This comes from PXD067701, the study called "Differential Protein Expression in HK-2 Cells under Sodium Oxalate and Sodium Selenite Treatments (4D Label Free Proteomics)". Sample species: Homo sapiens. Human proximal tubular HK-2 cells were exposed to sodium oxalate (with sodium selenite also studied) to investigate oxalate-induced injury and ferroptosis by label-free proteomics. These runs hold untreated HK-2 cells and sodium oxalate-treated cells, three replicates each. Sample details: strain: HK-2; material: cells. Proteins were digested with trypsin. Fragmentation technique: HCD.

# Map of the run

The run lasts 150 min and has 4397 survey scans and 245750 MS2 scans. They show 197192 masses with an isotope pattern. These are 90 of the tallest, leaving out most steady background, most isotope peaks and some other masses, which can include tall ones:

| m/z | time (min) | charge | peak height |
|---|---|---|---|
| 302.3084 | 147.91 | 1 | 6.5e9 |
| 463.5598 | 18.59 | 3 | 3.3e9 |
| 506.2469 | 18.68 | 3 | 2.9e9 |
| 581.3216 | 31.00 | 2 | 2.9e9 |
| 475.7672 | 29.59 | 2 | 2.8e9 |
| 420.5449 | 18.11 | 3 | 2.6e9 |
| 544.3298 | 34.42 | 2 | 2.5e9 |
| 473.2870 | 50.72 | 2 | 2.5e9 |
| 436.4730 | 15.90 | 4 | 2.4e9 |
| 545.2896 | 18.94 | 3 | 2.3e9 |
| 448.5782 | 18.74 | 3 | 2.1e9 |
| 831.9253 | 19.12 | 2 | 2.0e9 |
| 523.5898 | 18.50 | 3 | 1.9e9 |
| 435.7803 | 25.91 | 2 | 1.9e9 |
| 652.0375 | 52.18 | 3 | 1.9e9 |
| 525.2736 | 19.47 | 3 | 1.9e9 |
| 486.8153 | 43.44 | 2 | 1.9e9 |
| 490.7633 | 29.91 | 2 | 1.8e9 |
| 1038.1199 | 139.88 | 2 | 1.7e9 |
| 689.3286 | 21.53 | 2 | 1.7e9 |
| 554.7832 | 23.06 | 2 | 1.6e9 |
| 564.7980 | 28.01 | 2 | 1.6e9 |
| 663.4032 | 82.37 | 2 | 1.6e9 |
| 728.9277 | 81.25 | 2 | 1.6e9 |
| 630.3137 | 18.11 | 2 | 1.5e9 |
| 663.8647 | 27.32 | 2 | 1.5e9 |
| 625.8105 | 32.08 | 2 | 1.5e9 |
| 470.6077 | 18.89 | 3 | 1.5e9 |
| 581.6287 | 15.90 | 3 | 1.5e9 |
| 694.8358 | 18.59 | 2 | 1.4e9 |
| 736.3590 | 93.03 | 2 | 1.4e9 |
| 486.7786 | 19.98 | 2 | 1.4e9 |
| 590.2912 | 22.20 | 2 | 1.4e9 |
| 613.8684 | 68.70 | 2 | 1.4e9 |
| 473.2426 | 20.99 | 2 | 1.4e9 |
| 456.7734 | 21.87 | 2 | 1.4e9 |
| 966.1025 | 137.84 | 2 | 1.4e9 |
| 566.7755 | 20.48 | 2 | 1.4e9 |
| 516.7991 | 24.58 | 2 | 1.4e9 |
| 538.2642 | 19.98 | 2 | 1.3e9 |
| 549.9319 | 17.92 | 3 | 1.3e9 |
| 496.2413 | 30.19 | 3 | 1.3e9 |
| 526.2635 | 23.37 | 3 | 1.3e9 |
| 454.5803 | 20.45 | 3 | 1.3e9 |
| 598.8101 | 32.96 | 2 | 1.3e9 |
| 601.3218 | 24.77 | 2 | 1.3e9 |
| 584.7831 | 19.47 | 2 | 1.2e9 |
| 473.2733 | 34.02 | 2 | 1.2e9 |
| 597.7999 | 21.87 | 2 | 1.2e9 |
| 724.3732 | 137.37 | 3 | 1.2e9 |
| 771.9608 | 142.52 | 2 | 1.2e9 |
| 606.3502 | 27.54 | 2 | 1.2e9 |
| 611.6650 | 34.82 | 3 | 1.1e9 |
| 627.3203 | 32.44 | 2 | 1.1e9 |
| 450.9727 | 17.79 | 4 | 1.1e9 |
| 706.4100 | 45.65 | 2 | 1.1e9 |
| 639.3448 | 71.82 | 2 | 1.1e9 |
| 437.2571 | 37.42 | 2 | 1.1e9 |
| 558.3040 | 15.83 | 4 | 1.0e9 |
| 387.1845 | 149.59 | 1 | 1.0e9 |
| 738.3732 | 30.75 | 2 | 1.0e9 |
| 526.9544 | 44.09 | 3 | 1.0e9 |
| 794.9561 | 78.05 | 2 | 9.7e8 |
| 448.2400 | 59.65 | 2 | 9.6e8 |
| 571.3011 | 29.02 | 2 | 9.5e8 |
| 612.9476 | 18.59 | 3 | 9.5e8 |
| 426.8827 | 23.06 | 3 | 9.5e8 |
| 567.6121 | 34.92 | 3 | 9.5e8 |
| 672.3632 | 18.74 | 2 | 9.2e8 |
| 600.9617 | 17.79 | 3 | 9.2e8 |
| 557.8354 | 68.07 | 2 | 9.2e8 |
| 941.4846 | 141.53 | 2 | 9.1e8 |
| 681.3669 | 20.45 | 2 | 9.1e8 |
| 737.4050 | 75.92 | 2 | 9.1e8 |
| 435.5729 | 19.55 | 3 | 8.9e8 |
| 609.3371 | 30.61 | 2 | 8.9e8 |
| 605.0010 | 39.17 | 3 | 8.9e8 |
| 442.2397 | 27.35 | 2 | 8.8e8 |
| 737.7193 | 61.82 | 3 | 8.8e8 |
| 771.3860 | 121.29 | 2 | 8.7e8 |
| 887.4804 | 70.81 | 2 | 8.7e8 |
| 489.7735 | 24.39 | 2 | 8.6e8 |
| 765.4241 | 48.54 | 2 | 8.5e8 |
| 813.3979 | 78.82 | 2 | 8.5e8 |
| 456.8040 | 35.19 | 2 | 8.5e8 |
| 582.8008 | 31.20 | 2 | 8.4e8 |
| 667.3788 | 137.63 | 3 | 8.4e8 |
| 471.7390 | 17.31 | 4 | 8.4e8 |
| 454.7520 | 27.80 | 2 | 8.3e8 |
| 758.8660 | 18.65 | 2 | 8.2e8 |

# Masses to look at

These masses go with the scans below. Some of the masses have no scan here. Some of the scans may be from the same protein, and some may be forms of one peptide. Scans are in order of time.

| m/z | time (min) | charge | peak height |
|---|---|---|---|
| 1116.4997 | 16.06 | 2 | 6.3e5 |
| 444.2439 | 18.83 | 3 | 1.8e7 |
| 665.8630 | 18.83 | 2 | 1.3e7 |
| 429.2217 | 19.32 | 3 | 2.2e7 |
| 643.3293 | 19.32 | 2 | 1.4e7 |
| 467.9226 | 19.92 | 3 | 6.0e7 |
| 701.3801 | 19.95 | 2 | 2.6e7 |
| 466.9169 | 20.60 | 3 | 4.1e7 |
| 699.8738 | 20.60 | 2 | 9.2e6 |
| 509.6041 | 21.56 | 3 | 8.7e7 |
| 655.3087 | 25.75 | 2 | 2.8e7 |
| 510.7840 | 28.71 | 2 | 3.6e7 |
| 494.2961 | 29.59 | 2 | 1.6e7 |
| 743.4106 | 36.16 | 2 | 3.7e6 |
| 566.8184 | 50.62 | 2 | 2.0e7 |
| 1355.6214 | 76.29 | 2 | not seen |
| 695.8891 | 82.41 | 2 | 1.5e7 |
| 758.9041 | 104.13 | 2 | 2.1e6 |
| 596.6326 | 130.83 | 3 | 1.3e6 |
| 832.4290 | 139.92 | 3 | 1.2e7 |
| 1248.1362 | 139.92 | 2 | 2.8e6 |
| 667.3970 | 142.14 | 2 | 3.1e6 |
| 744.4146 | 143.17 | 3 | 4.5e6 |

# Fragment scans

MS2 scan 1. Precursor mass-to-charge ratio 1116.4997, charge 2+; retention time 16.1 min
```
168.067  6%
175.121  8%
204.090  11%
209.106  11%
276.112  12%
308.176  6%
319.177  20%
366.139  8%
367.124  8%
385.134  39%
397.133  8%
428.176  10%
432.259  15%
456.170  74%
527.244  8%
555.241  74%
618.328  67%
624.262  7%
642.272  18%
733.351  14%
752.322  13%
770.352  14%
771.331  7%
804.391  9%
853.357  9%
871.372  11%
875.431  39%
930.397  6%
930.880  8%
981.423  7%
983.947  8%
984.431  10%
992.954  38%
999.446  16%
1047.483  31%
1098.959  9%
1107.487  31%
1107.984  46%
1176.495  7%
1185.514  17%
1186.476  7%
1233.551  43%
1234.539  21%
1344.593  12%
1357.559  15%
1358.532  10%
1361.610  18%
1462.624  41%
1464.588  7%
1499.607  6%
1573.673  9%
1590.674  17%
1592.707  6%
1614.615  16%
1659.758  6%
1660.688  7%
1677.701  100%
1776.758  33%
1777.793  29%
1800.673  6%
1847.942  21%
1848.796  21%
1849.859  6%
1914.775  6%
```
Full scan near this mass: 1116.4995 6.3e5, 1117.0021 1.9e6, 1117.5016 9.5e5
Suggested sequence: SC(cam)HAVSQTQGEGDAADGEIGSR, firm, 99%
Fragment assignments: 175.121 [y1] | 209.106 [internal-HA] | 308.176 [internal-HAV] | 319.177 [y3] | 367.124 [b3-H2O] | 385.134 [b3] | 428.176 [a4] | 432.259 [y4] | 456.170 [b4] | 527.244 [a5] | 555.241 [b5] | 618.328 [y6] | 624.262 [b6-H2O] | 642.272 [b6] | 733.351 [y7] | 752.322 [b7-H2O] | 804.391 [y8] | 853.357 [b8-H2O] | 871.372 [b8] | 875.431 [y9] | 981.423 [b9-H2O] | 983.947 [y20-H2O²⁺] | 984.431 [y20-NH3²⁺] | 992.954 [y20²⁺] | 999.446 [b9] | 1047.483 [y11] | 1107.487 [precursor-H2O²⁺] | 1107.984 [precursor-NH3²⁺] | 1176.495 [y12] | 1185.514 [b11] | 1233.551 [y13] | 1344.593 [y14-NH3] | 1357.559 [b13] | 1361.610 [y14] | 1462.624 [y15] | 1499.607 [b15] | 1573.673 [y16-NH3] | 1590.674 [y16] | 1659.758 [y17-H2O] | 1660.688 [y17-NH3]

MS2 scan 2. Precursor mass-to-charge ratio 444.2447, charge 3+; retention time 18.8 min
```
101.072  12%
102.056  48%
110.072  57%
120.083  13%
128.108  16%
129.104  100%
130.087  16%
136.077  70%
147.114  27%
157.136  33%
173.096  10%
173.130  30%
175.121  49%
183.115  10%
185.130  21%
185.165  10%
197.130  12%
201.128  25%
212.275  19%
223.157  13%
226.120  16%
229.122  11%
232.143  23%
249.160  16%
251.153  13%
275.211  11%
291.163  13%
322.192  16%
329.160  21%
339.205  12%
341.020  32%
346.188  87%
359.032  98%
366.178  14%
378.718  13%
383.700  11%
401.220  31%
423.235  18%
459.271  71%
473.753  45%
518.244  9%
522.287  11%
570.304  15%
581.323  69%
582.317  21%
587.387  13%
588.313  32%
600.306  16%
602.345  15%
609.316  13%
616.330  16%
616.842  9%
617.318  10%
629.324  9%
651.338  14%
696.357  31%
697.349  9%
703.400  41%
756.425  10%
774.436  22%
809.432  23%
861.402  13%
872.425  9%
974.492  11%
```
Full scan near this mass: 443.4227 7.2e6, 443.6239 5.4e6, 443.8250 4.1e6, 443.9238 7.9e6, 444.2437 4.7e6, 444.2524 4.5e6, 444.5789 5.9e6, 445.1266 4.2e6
Suggested sequence: LDKLDGTEINGR, firm, 99%
Fragment assignments: 102.056 [immonium E] | 175.121 [y1] | 201.128 [a2] | 229.122 [b2] | 232.143 [y2] | 329.160 [y3-NH3] | 339.205 [b3-H2O] | 346.188 [y3] | 459.271 [y4] | 570.304 [y5-H2O] | 588.313 [y5] | 600.306 [y11-H2O²⁺] | 609.316 [y11²⁺] | 861.402 [y8] | 872.425 [b8] | 974.492 [y9]

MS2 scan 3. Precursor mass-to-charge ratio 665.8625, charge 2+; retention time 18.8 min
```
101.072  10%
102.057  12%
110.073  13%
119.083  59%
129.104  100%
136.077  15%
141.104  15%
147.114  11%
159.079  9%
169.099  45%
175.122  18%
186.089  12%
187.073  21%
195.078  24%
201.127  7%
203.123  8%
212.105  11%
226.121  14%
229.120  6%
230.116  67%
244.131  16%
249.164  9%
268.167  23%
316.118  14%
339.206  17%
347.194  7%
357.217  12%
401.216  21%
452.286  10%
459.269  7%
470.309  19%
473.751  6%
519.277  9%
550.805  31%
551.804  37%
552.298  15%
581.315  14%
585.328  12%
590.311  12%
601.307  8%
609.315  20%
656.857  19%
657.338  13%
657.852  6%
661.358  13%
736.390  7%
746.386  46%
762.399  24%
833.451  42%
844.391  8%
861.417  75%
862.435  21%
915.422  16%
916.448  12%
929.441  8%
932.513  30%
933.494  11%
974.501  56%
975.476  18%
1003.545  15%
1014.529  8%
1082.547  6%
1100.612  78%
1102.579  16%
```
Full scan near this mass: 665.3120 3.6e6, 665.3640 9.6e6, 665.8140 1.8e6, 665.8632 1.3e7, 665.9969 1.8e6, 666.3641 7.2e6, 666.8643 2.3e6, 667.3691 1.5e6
Same neutral mass as scan 2, at another charge and at about the same time. Recurring here: that scan's b2, y1, y4, y8, y9 and y11²⁺.
Suggested sequence: LDKLDGTEINGR, firm, 99%
Fragment assignments: 102.057 [immonium E] | 175.122 [y1] | 201.127 [a2] | 229.120 [b2] | 339.206 [b3-H2O] | 357.217 [b3] | 452.286 [b4-H2O] | 459.269 [y4] | 470.309 [b4] | 551.804 [y10²⁺] | 585.328 [b5] | 609.315 [y11²⁺] | 656.857 [precursor-H2O²⁺] | 657.338 [precursor-NH3²⁺] | 746.386 [y7] | 844.391 [y8-NH3] | 861.417 [y8] | 974.501 [y9] | 1082.547 [b10-NH3]

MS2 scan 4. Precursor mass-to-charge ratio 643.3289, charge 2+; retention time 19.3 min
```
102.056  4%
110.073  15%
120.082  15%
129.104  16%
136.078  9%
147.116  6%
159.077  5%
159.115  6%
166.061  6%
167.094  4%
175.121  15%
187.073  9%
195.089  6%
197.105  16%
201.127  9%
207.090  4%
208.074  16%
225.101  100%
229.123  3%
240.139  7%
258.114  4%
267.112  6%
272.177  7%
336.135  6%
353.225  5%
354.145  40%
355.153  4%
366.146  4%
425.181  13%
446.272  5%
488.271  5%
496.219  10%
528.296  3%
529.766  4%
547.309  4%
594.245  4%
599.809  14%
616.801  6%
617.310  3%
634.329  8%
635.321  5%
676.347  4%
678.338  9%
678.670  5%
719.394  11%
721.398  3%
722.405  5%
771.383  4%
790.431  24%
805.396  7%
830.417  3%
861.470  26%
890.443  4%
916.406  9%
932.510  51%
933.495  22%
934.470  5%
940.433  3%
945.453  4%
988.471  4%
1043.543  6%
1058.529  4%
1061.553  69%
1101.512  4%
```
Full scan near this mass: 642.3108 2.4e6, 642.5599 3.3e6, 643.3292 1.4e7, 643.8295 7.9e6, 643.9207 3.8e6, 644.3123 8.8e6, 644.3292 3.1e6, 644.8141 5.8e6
Suggested sequence: SHEAAAC(cam)ITGLR, firm, 99%
Fragment assignments: 102.056 [immonium E] | 110.073 [immonium H] | 159.077 [internal-TG] | 175.121 [y1] | 197.105 [a2] | 207.090 [b2-H2O] | 225.101 [b2] | 267.112 [internal-HE] | 336.135 [b3-H2O] | 354.145 [b3] | 425.181 [b4] | 446.272 [y4] | 496.219 [b5] | 599.809 [y11²⁺] | 719.394 [y6] | 790.431 [y7] | 861.470 [y8] | 932.510 [y9] | 1043.543 [y10-H2O] | 1061.553 [y10]

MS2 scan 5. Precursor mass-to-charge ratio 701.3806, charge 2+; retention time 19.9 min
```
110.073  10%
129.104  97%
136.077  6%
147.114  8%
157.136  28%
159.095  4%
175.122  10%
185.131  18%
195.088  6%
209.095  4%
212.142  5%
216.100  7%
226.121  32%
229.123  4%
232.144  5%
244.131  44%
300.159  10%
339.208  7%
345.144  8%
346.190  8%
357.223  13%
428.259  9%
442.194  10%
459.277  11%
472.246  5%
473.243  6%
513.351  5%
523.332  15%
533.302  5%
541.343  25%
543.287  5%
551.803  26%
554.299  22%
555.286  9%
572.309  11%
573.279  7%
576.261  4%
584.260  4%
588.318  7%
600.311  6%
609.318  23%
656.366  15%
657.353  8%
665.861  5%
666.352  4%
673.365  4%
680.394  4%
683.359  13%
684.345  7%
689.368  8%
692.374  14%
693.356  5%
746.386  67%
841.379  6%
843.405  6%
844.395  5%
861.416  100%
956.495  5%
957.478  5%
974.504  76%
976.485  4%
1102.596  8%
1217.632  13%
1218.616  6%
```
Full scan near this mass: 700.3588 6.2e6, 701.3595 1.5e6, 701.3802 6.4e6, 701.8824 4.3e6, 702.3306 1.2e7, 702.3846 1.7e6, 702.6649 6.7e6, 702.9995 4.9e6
Relative to scan 2, the neutral mass is about 71.03 Da heavier. Recurring here: that scan's y1, y2, y3, y4, y5, y8, y9 and y11²⁺. Shifted by that mass: scan 2's b2 to 300.159 (b3 here).
Suggested sequence: ALDKLDGTEINGR, firm, 99%
Fragment assignments: 157.136 [a2] | 175.122 [y1] | 185.131 [b2] | 229.123 [internal-LD] | 232.144 [y2] | 244.131 [internal-DK] | 300.159 [b3] | 346.190 [y3] | 428.259 [b4] | 459.277 [y4] | 472.246 [b9²⁺] | 523.332 [b5-H2O] | 541.343 [b5] | 543.287 [y10-NH3²⁺] | 551.803 [y10²⁺] | 588.318 [y5] | 600.311 [y11-H2O²⁺] | 609.318 [y11²⁺] | 656.366 [b6] | 657.353 [y12-NH3²⁺] | 665.861 [y12²⁺] | 689.368 [y6] | 692.374 [precursor-H2O²⁺] | 746.386 [y7] | 843.405 [y8-H2O] | 844.395 [y8-NH3] | 861.416 [y8] | 956.495 [y9-H2O] | 957.478 [y9-NH3] | 974.504 [y9] | 1102.596 [y10] | 1217.632 [y11]

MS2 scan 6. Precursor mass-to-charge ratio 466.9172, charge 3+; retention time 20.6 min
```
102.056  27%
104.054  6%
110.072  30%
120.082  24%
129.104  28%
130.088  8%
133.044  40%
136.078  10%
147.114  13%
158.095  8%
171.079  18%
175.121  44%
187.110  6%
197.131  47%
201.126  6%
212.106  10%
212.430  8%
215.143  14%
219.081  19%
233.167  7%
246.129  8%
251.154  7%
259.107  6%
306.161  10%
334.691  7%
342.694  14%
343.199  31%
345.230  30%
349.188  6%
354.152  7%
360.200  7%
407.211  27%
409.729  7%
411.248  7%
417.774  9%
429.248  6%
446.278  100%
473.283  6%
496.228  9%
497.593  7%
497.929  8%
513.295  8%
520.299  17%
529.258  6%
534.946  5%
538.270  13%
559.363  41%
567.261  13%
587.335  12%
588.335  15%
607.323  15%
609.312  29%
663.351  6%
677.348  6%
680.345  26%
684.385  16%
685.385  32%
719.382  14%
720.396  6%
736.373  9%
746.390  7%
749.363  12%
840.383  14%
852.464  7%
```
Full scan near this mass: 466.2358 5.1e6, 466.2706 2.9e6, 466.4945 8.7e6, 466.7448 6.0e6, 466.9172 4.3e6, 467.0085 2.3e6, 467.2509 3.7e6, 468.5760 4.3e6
Relative to scan 4, this peptide measures about 113.09 Da heavier. Shared peaks include that scan's y1 and y4. Shifted by that mass: that scan's b4 to 538.270 (b5 here), b5 to 609.312 (b6 here).
Suggested sequence: ISHEAAAC(cam)ITGLR, firm, 99%
Fragment assignments: 102.056 [immonium E] | 110.072 [immonium H] | 133.044 [immonium C(cam)] | 158.095 [y1-NH3] | 175.121 [y1] | 201.126 [b2] | 345.230 [y3] | 360.200 [y6²⁺] | 429.248 [y4-NH3] | 446.278 [y4] | 538.270 [b5] | 559.363 [y5] | 609.312 [b6] | 680.345 [b7] | 840.383 [b8]

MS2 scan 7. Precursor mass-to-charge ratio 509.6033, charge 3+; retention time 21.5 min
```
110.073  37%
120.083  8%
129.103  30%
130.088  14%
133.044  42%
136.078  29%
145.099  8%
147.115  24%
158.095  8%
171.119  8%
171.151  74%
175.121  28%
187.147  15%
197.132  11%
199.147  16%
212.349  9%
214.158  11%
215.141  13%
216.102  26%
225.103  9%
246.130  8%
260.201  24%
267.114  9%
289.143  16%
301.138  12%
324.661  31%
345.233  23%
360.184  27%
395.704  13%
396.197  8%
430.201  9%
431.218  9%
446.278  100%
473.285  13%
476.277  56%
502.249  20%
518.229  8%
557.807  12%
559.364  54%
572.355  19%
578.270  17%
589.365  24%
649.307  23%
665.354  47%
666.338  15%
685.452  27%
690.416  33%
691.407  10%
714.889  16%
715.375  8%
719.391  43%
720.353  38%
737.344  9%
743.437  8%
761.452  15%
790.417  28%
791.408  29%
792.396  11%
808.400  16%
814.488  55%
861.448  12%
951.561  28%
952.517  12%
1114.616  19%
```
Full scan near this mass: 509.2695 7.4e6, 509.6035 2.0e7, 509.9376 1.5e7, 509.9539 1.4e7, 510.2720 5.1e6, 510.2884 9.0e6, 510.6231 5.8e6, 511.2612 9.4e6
Against scan 6, this peptide measures about 128.06 Da heavier. Shared peaks include that scan's y1, y3, y4 and y5. Shifted by that mass: scan 6's b7 to 808.400 (b8 here).
Suggested sequence: QISHEAAAC(cam)ITGLR, good, 90%
Fragment assignments: 110.073 [immonium H] | 133.044 [immonium C(cam)] | 158.095 [y1-NH3] | 175.121 [y1] | 214.158 [a2] | 289.143 [b5-H2O²⁺] | 324.661 [b6-H2O²⁺] | 345.233 [y3] | 360.184 [b7-H2O²⁺] | 395.704 [b8-H2O²⁺] | 396.197 [b8-NH3²⁺] | 446.278 [y4] | 559.364 [y5] | 578.270 [b5-NH3] | 649.307 [b6-NH3] | 719.391 [y6] | 737.344 [b7] | 790.417 [y7] | 808.400 [b8] | 861.448 [y8]

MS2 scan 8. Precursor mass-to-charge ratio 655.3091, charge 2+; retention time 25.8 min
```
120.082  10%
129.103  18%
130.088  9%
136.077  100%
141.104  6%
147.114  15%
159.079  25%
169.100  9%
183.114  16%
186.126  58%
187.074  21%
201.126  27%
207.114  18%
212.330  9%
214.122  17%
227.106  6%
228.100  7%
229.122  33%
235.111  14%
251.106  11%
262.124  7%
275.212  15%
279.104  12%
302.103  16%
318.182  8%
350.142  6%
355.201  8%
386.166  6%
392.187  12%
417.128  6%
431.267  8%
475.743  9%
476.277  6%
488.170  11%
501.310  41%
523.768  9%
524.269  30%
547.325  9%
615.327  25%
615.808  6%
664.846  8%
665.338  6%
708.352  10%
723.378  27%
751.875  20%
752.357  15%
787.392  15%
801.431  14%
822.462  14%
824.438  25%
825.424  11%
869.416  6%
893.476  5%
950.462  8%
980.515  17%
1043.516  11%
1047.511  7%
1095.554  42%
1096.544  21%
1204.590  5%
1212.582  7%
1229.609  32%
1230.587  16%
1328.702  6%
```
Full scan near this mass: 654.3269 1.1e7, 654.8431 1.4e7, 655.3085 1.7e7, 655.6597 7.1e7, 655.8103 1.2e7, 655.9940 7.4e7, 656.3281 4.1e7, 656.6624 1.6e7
Suggested sequence: DADDAVYELNGK, firm, 99%
Fragment assignments: 129.103 [y1-H2O] | 130.088 [y1-NH3] | 136.077 [immonium Y] | 147.114 [y1] | 159.079 [a2] | 186.126 [y2-H2O] | 187.074 [b2] | 302.103 [b3] | 318.182 [y3] | 392.187 [internal-VYE] | 417.128 [b4] | 431.267 [y4] | 488.170 [b5] | 723.378 [y6] | 893.476 [y8]

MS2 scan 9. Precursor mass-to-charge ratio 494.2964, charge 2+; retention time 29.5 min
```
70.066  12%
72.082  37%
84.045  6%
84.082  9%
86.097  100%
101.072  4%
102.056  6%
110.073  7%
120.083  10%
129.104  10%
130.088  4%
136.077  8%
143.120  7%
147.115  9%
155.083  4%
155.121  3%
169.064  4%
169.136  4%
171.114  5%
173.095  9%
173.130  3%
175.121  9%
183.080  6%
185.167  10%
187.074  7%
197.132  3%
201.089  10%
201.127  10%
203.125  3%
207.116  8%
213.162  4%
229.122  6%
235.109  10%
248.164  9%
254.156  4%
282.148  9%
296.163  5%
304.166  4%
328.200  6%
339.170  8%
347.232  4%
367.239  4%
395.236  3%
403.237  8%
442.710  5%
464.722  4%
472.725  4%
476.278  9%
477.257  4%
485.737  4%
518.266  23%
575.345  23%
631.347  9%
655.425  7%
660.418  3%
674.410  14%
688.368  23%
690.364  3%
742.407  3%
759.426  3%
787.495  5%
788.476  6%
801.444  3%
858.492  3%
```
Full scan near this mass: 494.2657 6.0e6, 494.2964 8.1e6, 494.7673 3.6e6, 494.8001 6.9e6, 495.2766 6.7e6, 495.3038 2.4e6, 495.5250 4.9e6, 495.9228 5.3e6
Suggested sequence: EALVVEVTK, firm, 99%
Fragment assignments: 72.082 [immonium V] | 84.045 [immonium E-H2O] | 84.082 [immonium K-NH3] | 86.097 [immonium L/I] | 102.056 [a1] | 129.104 [y1-H2O] | 130.088 [y1-NH3] | 147.115 [y1] | 173.095 [a2] | 173.130 [internal-VT-CO] | 183.080 [b2-H2O] | 185.167 [internal-LV-CO] | 201.089 [b2] | 201.127 [internal-VT] | 213.162 [internal-LV] | 229.122 [internal-VE] | 248.164 [y2] | 296.163 [b3-H2O] | 347.232 [y3] | 395.236 [b4-H2O] | 476.278 [y4] | 575.345 [y5] | 674.410 [y6] | 787.495 [y7]

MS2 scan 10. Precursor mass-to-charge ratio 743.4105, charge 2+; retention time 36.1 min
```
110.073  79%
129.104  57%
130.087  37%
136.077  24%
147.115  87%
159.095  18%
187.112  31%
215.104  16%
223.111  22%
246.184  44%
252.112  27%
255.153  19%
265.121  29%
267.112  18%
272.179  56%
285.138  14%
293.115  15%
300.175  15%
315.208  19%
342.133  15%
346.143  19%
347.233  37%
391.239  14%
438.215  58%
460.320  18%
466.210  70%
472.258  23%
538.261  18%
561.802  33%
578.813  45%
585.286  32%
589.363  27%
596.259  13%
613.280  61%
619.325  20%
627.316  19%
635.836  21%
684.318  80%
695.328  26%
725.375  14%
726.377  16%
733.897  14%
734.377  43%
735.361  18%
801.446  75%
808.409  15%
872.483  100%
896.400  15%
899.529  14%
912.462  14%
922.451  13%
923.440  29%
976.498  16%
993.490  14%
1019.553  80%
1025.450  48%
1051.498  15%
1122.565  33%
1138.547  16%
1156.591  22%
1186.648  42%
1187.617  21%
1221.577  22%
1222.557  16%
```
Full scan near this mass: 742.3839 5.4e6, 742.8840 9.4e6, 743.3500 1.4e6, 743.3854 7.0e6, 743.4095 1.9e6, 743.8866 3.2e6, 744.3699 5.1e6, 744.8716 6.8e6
Suggested sequence: WLSAEIEDVKPAK, tentative, 40%
Fragment assignments: 129.104 [y1-H2O] | 130.087 [y1-NH3] | 147.115 [y1] | 159.095 [immonium W] | 272.179 [a2] | 300.175 [b2] | 315.208 [y3] | 899.529 [y8] | 1186.648 [y11]

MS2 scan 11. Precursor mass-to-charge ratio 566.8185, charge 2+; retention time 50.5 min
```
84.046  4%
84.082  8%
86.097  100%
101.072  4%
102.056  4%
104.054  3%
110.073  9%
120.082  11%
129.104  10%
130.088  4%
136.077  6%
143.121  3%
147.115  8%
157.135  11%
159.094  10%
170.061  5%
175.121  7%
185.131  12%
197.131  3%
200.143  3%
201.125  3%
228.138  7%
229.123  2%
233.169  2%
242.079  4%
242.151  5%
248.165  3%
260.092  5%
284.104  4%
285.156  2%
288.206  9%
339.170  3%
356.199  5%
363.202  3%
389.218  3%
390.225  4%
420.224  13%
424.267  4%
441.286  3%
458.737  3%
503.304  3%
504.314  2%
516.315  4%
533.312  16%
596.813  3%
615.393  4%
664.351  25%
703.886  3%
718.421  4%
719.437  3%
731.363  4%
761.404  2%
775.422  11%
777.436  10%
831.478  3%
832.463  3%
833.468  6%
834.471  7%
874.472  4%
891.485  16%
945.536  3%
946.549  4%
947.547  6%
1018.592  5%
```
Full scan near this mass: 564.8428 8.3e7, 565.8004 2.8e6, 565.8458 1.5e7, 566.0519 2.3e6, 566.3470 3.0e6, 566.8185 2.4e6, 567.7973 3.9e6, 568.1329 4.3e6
Suggested sequence: AGINLMIGSTR, firm, 99%
Fragment assignments: 86.097 [immonium L/I] | 101.072 [a2] | 104.054 [immonium M] | 175.121 [y1] | 200.143 [internal-IN-CO] | 228.138 [internal-IN] | 242.151 [b3] | 285.156 [internal-GIN] | 339.170 [b4-NH3] | 356.199 [b4] | 363.202 [y3] | 389.218 [y7²⁺] | 420.224 [y4] | 533.312 [y5] | 664.351 [y6] | 777.436 [y7] | 891.485 [y8]

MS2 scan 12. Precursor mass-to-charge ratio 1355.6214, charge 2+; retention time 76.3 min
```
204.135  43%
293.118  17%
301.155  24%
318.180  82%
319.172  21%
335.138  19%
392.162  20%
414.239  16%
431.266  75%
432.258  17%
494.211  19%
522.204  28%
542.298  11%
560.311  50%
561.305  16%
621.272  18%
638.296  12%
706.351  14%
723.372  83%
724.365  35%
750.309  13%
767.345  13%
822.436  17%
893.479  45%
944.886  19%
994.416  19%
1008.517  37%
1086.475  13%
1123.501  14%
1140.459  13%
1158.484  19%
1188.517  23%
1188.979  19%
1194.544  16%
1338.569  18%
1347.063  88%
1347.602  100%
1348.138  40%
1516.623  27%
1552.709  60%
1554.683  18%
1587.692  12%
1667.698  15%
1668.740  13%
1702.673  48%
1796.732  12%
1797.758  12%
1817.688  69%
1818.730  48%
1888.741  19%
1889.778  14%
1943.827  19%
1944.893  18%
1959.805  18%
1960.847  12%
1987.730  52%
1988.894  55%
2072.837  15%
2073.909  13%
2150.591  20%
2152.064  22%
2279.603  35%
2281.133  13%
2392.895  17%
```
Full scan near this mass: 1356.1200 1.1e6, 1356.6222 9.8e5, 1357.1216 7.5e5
Against scan 8, this peptide measures about 1400.62 Da heavier. The peaks in common include scan 8's y3, y4, y6 and y8. Moved by the same mass: scan 8's b2 to 1587.692 (b14 here).
Suggested sequence: NGYGFVEFEDSRDADDAVYELNGK, firm, 99%
Fragment assignments: 204.135 [y2] | 301.155 [y3-NH3] | 318.180 [y3] | 335.138 [b3] | 392.162 [b4] | 414.239 [y4-NH3] | 431.266 [y4] | 522.204 [b5-NH3] | 542.298 [y5-H2O] | 560.311 [y5] | 621.272 [b6-NH3] | 638.296 [b6] | 706.351 [y6-NH3] | 723.372 [y6] | 750.309 [b7-NH3] | 767.345 [b7] | 822.436 [y7] | 893.479 [y8] | 944.886 [b17²⁺] | 994.416 [b18²⁺] | 1008.517 [y9] | 1086.475 [y19²⁺] | 1140.459 [b20²⁺] | 1158.484 [b10] | 1188.517 [y21²⁺] | 1194.544 [y11] | 1347.063 [precursor-NH3²⁺] | 1516.623 [b13] | 1552.709 [y14] | 1587.692 [b14] | 1702.673 [b15] | 1888.741 [b17] | 1943.827 [y17]

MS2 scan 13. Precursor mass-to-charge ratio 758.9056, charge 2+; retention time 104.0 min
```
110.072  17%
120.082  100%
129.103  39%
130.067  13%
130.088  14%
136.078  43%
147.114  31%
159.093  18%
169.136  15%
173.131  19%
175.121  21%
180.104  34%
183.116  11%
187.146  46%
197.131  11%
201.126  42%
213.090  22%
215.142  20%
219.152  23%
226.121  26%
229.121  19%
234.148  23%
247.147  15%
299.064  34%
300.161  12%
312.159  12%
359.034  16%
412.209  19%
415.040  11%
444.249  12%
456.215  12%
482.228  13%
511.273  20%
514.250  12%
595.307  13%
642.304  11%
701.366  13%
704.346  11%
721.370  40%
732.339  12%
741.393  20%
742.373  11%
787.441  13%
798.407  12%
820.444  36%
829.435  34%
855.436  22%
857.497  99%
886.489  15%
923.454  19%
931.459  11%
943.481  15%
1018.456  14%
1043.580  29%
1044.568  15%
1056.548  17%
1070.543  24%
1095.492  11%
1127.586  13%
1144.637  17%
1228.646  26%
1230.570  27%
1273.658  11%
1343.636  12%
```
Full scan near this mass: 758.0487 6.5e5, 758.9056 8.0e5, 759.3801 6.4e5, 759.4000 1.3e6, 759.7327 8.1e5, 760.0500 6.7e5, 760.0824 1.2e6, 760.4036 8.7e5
Suggested sequence: GSVETWPWQVLSK, firm, 99%
Fragment assignments: 129.103 [y1-H2O] | 130.088 [y1-NH3] | 147.114 [y1] | 159.093 [immonium W] | 226.121 [b3-H2O] | 234.148 [y2] | 456.215 [b5-H2O] | 511.273 [internal-PWQV] | 857.497 [y7] | 1043.580 [y8] | 1144.637 [y9]

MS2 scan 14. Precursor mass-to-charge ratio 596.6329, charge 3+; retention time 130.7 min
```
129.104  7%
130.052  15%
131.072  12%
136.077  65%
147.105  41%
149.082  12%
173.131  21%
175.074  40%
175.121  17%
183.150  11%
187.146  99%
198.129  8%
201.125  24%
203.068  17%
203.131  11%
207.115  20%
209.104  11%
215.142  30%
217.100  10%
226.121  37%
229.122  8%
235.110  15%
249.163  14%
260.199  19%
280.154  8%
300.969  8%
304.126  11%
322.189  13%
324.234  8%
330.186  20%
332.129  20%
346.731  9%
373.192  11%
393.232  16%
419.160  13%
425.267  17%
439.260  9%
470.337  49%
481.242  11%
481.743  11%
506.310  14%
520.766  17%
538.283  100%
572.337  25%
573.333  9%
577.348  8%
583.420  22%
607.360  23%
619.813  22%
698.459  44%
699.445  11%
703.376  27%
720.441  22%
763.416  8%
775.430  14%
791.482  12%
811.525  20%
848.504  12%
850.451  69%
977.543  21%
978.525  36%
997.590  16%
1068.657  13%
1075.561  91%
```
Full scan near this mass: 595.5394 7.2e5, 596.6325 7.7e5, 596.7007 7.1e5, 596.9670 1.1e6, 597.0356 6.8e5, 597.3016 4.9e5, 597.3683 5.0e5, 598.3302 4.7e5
Suggested sequence: DSFSLYPQFMFHLR, firm, 99%
Fragment assignments: 136.077 [immonium Y] | 175.074 [a2] | 175.121 [y1] | 203.068 [b2] | 332.129 [b3-H2O] | 373.192 [internal-PQF] | 419.160 [b4-H2O] | 425.267 [y3] | 481.242 [y7-NH3²⁺] | 481.743 [y7-NH3²⁺ iso1] | 538.283 [y8²⁺] | 572.337 [y4] | 619.813 [y9²⁺] | 703.376 [y5] | 850.451 [y6] | 1075.561 [y8]

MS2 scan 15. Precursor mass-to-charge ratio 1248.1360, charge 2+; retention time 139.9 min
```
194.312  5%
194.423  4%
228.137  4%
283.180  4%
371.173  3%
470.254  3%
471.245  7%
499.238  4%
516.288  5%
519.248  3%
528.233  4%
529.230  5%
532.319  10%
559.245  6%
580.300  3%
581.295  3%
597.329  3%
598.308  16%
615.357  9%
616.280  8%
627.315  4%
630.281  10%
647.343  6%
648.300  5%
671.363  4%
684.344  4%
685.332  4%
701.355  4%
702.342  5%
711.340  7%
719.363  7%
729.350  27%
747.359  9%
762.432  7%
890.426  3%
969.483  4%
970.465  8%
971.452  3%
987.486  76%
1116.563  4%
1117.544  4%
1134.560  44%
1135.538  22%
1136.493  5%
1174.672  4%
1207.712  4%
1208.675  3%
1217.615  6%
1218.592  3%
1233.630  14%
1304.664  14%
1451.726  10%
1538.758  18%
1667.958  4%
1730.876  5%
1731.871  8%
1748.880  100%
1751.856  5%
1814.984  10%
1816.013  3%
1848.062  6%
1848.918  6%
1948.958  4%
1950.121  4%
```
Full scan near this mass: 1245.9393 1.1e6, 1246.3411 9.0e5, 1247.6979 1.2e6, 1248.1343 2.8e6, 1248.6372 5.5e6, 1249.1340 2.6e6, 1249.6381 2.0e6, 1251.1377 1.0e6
Suggested sequence: GIGMGMTVPISFAVFPNEDGSLQK, good, 90%
Fragment assignments: 228.137 [b3] | 516.288 [internal-PISFA] | 529.230 [b6-H2O] | 532.319 [y5] | 615.357 [internal-PISFAV] | 630.281 [b7-H2O] | 647.343 [y6] | 648.300 [b7] | 719.363 [a8] | 729.350 [b8-H2O] | 747.359 [b8] | 890.426 [y8] | 969.483 [y9-H2O] | 970.465 [y9-NH3] | 987.486 [y9] | 1116.563 [y10-H2O] | 1117.544 [y10-NH3] | 1134.560 [y10] | 1233.630 [y11] | 1304.664 [y12] | 1451.726 [y13] | 1538.758 [y14] | 1730.876 [y16-H2O] | 1731.871 [y16-NH3] | 1748.880 [y16] | 1848.918 [b18]

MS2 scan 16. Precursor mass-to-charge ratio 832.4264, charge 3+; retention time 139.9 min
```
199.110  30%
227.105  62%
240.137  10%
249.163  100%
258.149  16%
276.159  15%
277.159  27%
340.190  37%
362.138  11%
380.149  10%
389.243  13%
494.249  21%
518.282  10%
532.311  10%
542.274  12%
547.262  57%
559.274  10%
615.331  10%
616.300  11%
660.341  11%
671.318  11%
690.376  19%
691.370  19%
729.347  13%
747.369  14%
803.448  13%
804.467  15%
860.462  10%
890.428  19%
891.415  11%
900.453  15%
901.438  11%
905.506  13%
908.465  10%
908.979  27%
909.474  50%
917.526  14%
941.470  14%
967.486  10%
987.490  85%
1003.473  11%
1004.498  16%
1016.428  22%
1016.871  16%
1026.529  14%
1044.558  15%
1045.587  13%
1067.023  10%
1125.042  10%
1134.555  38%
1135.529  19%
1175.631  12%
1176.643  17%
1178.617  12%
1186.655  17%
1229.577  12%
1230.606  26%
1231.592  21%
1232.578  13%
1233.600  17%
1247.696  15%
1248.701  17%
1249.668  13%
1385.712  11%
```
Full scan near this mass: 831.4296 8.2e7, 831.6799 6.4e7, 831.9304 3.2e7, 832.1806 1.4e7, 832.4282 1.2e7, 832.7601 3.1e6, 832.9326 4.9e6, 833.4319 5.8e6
The same neutral mass as scan 15, in a different charge state and at about the same time. Shared peaks include scan 15's b8, y5, y8, y9 and y10.
Suggested sequence: GIGMGMTVPISFAVFPNEDGSLQK, tentative, 60%
Fragment assignments: 258.149 [y2-NH3] | 494.249 [y9²⁺] | 532.311 [y5] | 559.274 [y10-NH3²⁺] | 729.347 [b8-H2O] | 747.369 [b8] | 890.428 [y8] | 987.490 [y9] | 1026.529 [b11-H2O] | 1134.555 [y10] | 1233.600 [y11]

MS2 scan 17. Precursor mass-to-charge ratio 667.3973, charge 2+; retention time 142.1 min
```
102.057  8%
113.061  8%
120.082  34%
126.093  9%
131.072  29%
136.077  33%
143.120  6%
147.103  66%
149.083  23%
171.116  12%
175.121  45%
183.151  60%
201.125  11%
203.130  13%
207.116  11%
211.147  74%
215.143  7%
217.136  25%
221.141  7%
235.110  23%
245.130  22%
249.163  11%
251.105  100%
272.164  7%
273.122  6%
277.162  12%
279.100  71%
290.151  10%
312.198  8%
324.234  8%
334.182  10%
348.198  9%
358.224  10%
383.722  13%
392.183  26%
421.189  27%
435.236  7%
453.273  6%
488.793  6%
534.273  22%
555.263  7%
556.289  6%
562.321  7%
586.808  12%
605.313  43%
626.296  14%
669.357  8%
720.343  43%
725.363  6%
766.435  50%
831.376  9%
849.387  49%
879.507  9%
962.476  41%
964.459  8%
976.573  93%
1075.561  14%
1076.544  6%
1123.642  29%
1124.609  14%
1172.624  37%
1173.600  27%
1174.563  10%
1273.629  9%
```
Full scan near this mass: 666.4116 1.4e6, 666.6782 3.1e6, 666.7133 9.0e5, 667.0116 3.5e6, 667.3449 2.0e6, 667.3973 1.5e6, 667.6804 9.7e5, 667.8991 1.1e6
Suggested sequence: LPFPLPLFAYR, firm, 99%
Fragment assignments: 120.082 [immonium F] | 136.077 [immonium Y] | 175.121 [y1] | 183.151 [a2] | 211.147 [b2] | 324.234 [internal-LPL] | 383.722 [y6²⁺] | 488.793 [y8²⁺] | 556.289 [y4] | 562.321 [y9²⁺] | 766.435 [y6] | 879.507 [y7] | 976.573 [y8] | 1123.642 [y9]

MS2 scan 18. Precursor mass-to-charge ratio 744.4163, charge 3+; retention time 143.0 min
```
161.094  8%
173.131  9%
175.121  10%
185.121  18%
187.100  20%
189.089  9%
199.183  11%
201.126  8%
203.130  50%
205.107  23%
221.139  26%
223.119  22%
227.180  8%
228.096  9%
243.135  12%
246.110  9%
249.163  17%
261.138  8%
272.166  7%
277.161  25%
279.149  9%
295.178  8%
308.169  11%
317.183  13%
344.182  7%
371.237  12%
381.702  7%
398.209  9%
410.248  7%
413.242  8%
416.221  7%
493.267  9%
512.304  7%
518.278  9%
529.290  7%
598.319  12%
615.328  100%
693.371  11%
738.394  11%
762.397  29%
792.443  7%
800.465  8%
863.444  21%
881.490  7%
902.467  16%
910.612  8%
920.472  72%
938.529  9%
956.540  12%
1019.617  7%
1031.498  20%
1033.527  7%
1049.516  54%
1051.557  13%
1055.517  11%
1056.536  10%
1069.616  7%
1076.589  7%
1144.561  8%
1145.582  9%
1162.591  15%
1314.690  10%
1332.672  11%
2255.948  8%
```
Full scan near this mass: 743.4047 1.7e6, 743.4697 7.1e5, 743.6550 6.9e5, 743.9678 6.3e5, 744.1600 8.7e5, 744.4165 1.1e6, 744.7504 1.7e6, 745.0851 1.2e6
Suggested sequence: STGVALSIAVGLLEGTFPNTGAR, firm, 99%
Fragment assignments: 161.094 [a2] | 173.131 [internal-LS-CO] | 175.121 [y1] | 189.089 [b2] | 199.183 [internal-LL-CO] | 201.126 [internal-LS] | 227.180 [internal-LL] | 228.096 [b3-H2O] | 243.135 [internal-LE] | 246.110 [b3] | 272.166 [internal-ALS] | 308.169 [y6²⁺] | 381.702 [y7²⁺] | 398.209 [b5-H2O] | 413.242 [internal-GLLE] | 416.221 [b5] | 518.278 [y5] | 529.290 [b6] | 598.319 [b7-H2O] | 615.328 [y6] | 738.394 [precursor-H2O³⁺] | 762.397 [y7] | 800.465 [b9] | 863.444 [y8] | 902.467 [y9-H2O] | 920.472 [y9] | 938.529 [b11-H2O] | 956.540 [b11] | 1031.498 [y10-H2O] | 1049.516 [y10] | 1069.616 [b12] | 1144.561 [y11-H2O] | 1145.582 [y11-NH3] | 1162.591 [y11] | 1314.690 [y13-H2O] | 1332.672 [y13]

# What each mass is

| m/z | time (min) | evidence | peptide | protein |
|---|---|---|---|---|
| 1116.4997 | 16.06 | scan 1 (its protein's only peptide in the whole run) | SC(cam)HAVSQTQGEGDAADGEIGSR | PLCB4 (rests on one peptide) |
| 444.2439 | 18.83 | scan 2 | LDKLDGTEINGR | SRSF6 |
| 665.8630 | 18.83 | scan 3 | LDKLDGTEINGR | SRSF6 |
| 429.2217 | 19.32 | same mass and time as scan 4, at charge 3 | SHEAAAC(cam)ITGLR | DHX9 |
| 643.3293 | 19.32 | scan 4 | SHEAAAC(cam)ITGLR | DHX9 |
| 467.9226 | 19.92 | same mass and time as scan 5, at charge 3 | ALDKLDGTEINGR | SRSF6 |
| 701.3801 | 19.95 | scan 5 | ALDKLDGTEINGR | SRSF6 |
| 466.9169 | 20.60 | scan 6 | ISHEAAAC(cam)ITGLR | DHX9 |
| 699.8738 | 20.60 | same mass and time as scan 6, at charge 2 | ISHEAAAC(cam)ITGLR | DHX9 |
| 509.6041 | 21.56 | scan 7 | QISHEAAAC(cam)ITGLR | DHX9 |
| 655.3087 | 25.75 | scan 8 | DADDAVYELNGK | SRSF6 (or a close relative) |
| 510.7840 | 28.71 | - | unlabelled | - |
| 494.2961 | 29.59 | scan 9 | EALVVEVTK | DHX9 |
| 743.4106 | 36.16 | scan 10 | WLSAEIEDVKPAK (only a guess) | NDUFA9, if the peptide is right |
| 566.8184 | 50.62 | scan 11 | AGINLMIGSTR | DHX9 |
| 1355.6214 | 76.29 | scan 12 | NGYGFVEFEDSRDADDAVYELNGK | SRSF6 |
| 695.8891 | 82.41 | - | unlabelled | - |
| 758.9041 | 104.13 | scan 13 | GSVETWPWQVLSK | HEBP1 |
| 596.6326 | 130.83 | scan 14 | DSFSLYPQFMFHLR | SEC23B |
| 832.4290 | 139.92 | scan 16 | GIGMGMTVPISFAVFPNEDGSLQK (uncertain) | HEBP1, if the peptide is right |
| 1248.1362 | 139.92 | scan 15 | GIGMGMTVPISFAVFPNEDGSLQK | HEBP1 |
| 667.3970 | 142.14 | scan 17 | LPFPLPLFAYR | NDUFA9 |
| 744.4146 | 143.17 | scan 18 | STGVALSIAVGLLEGTFPNTGAR | SEC23B |

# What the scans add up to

- Scans 2, 3, 5, 8 and 12: 4 peptides of Serine/arginine-rich splicing factor 6 (SRSF6, Q13247). These scans cover residues 35-58 and 162-174 of its 344 residues. 1 of the peptides could also come from a close relative.
- Scans 4, 6, 7, 9 and 11: 5 peptides of ATP-dependent RNA helicase A (DHX9, Q08211). These scans cover residues 1091-1104, 1108-1116 and 1144-1154 of its 1270 residues.
- Scans 13 and 15: 2 peptides of Heme-binding protein 1 (HEBP1, Q9NRV9). These scans cover residues 11-23 and 73-96 of its 189 residues. Scan 16 may belong here too.
- Scans 14 and 18: 2 peptides of Protein transport protein Sec23B (SEC23B, Q15437). These scans cover residues 265-287 and 574-587 of its 767 residues.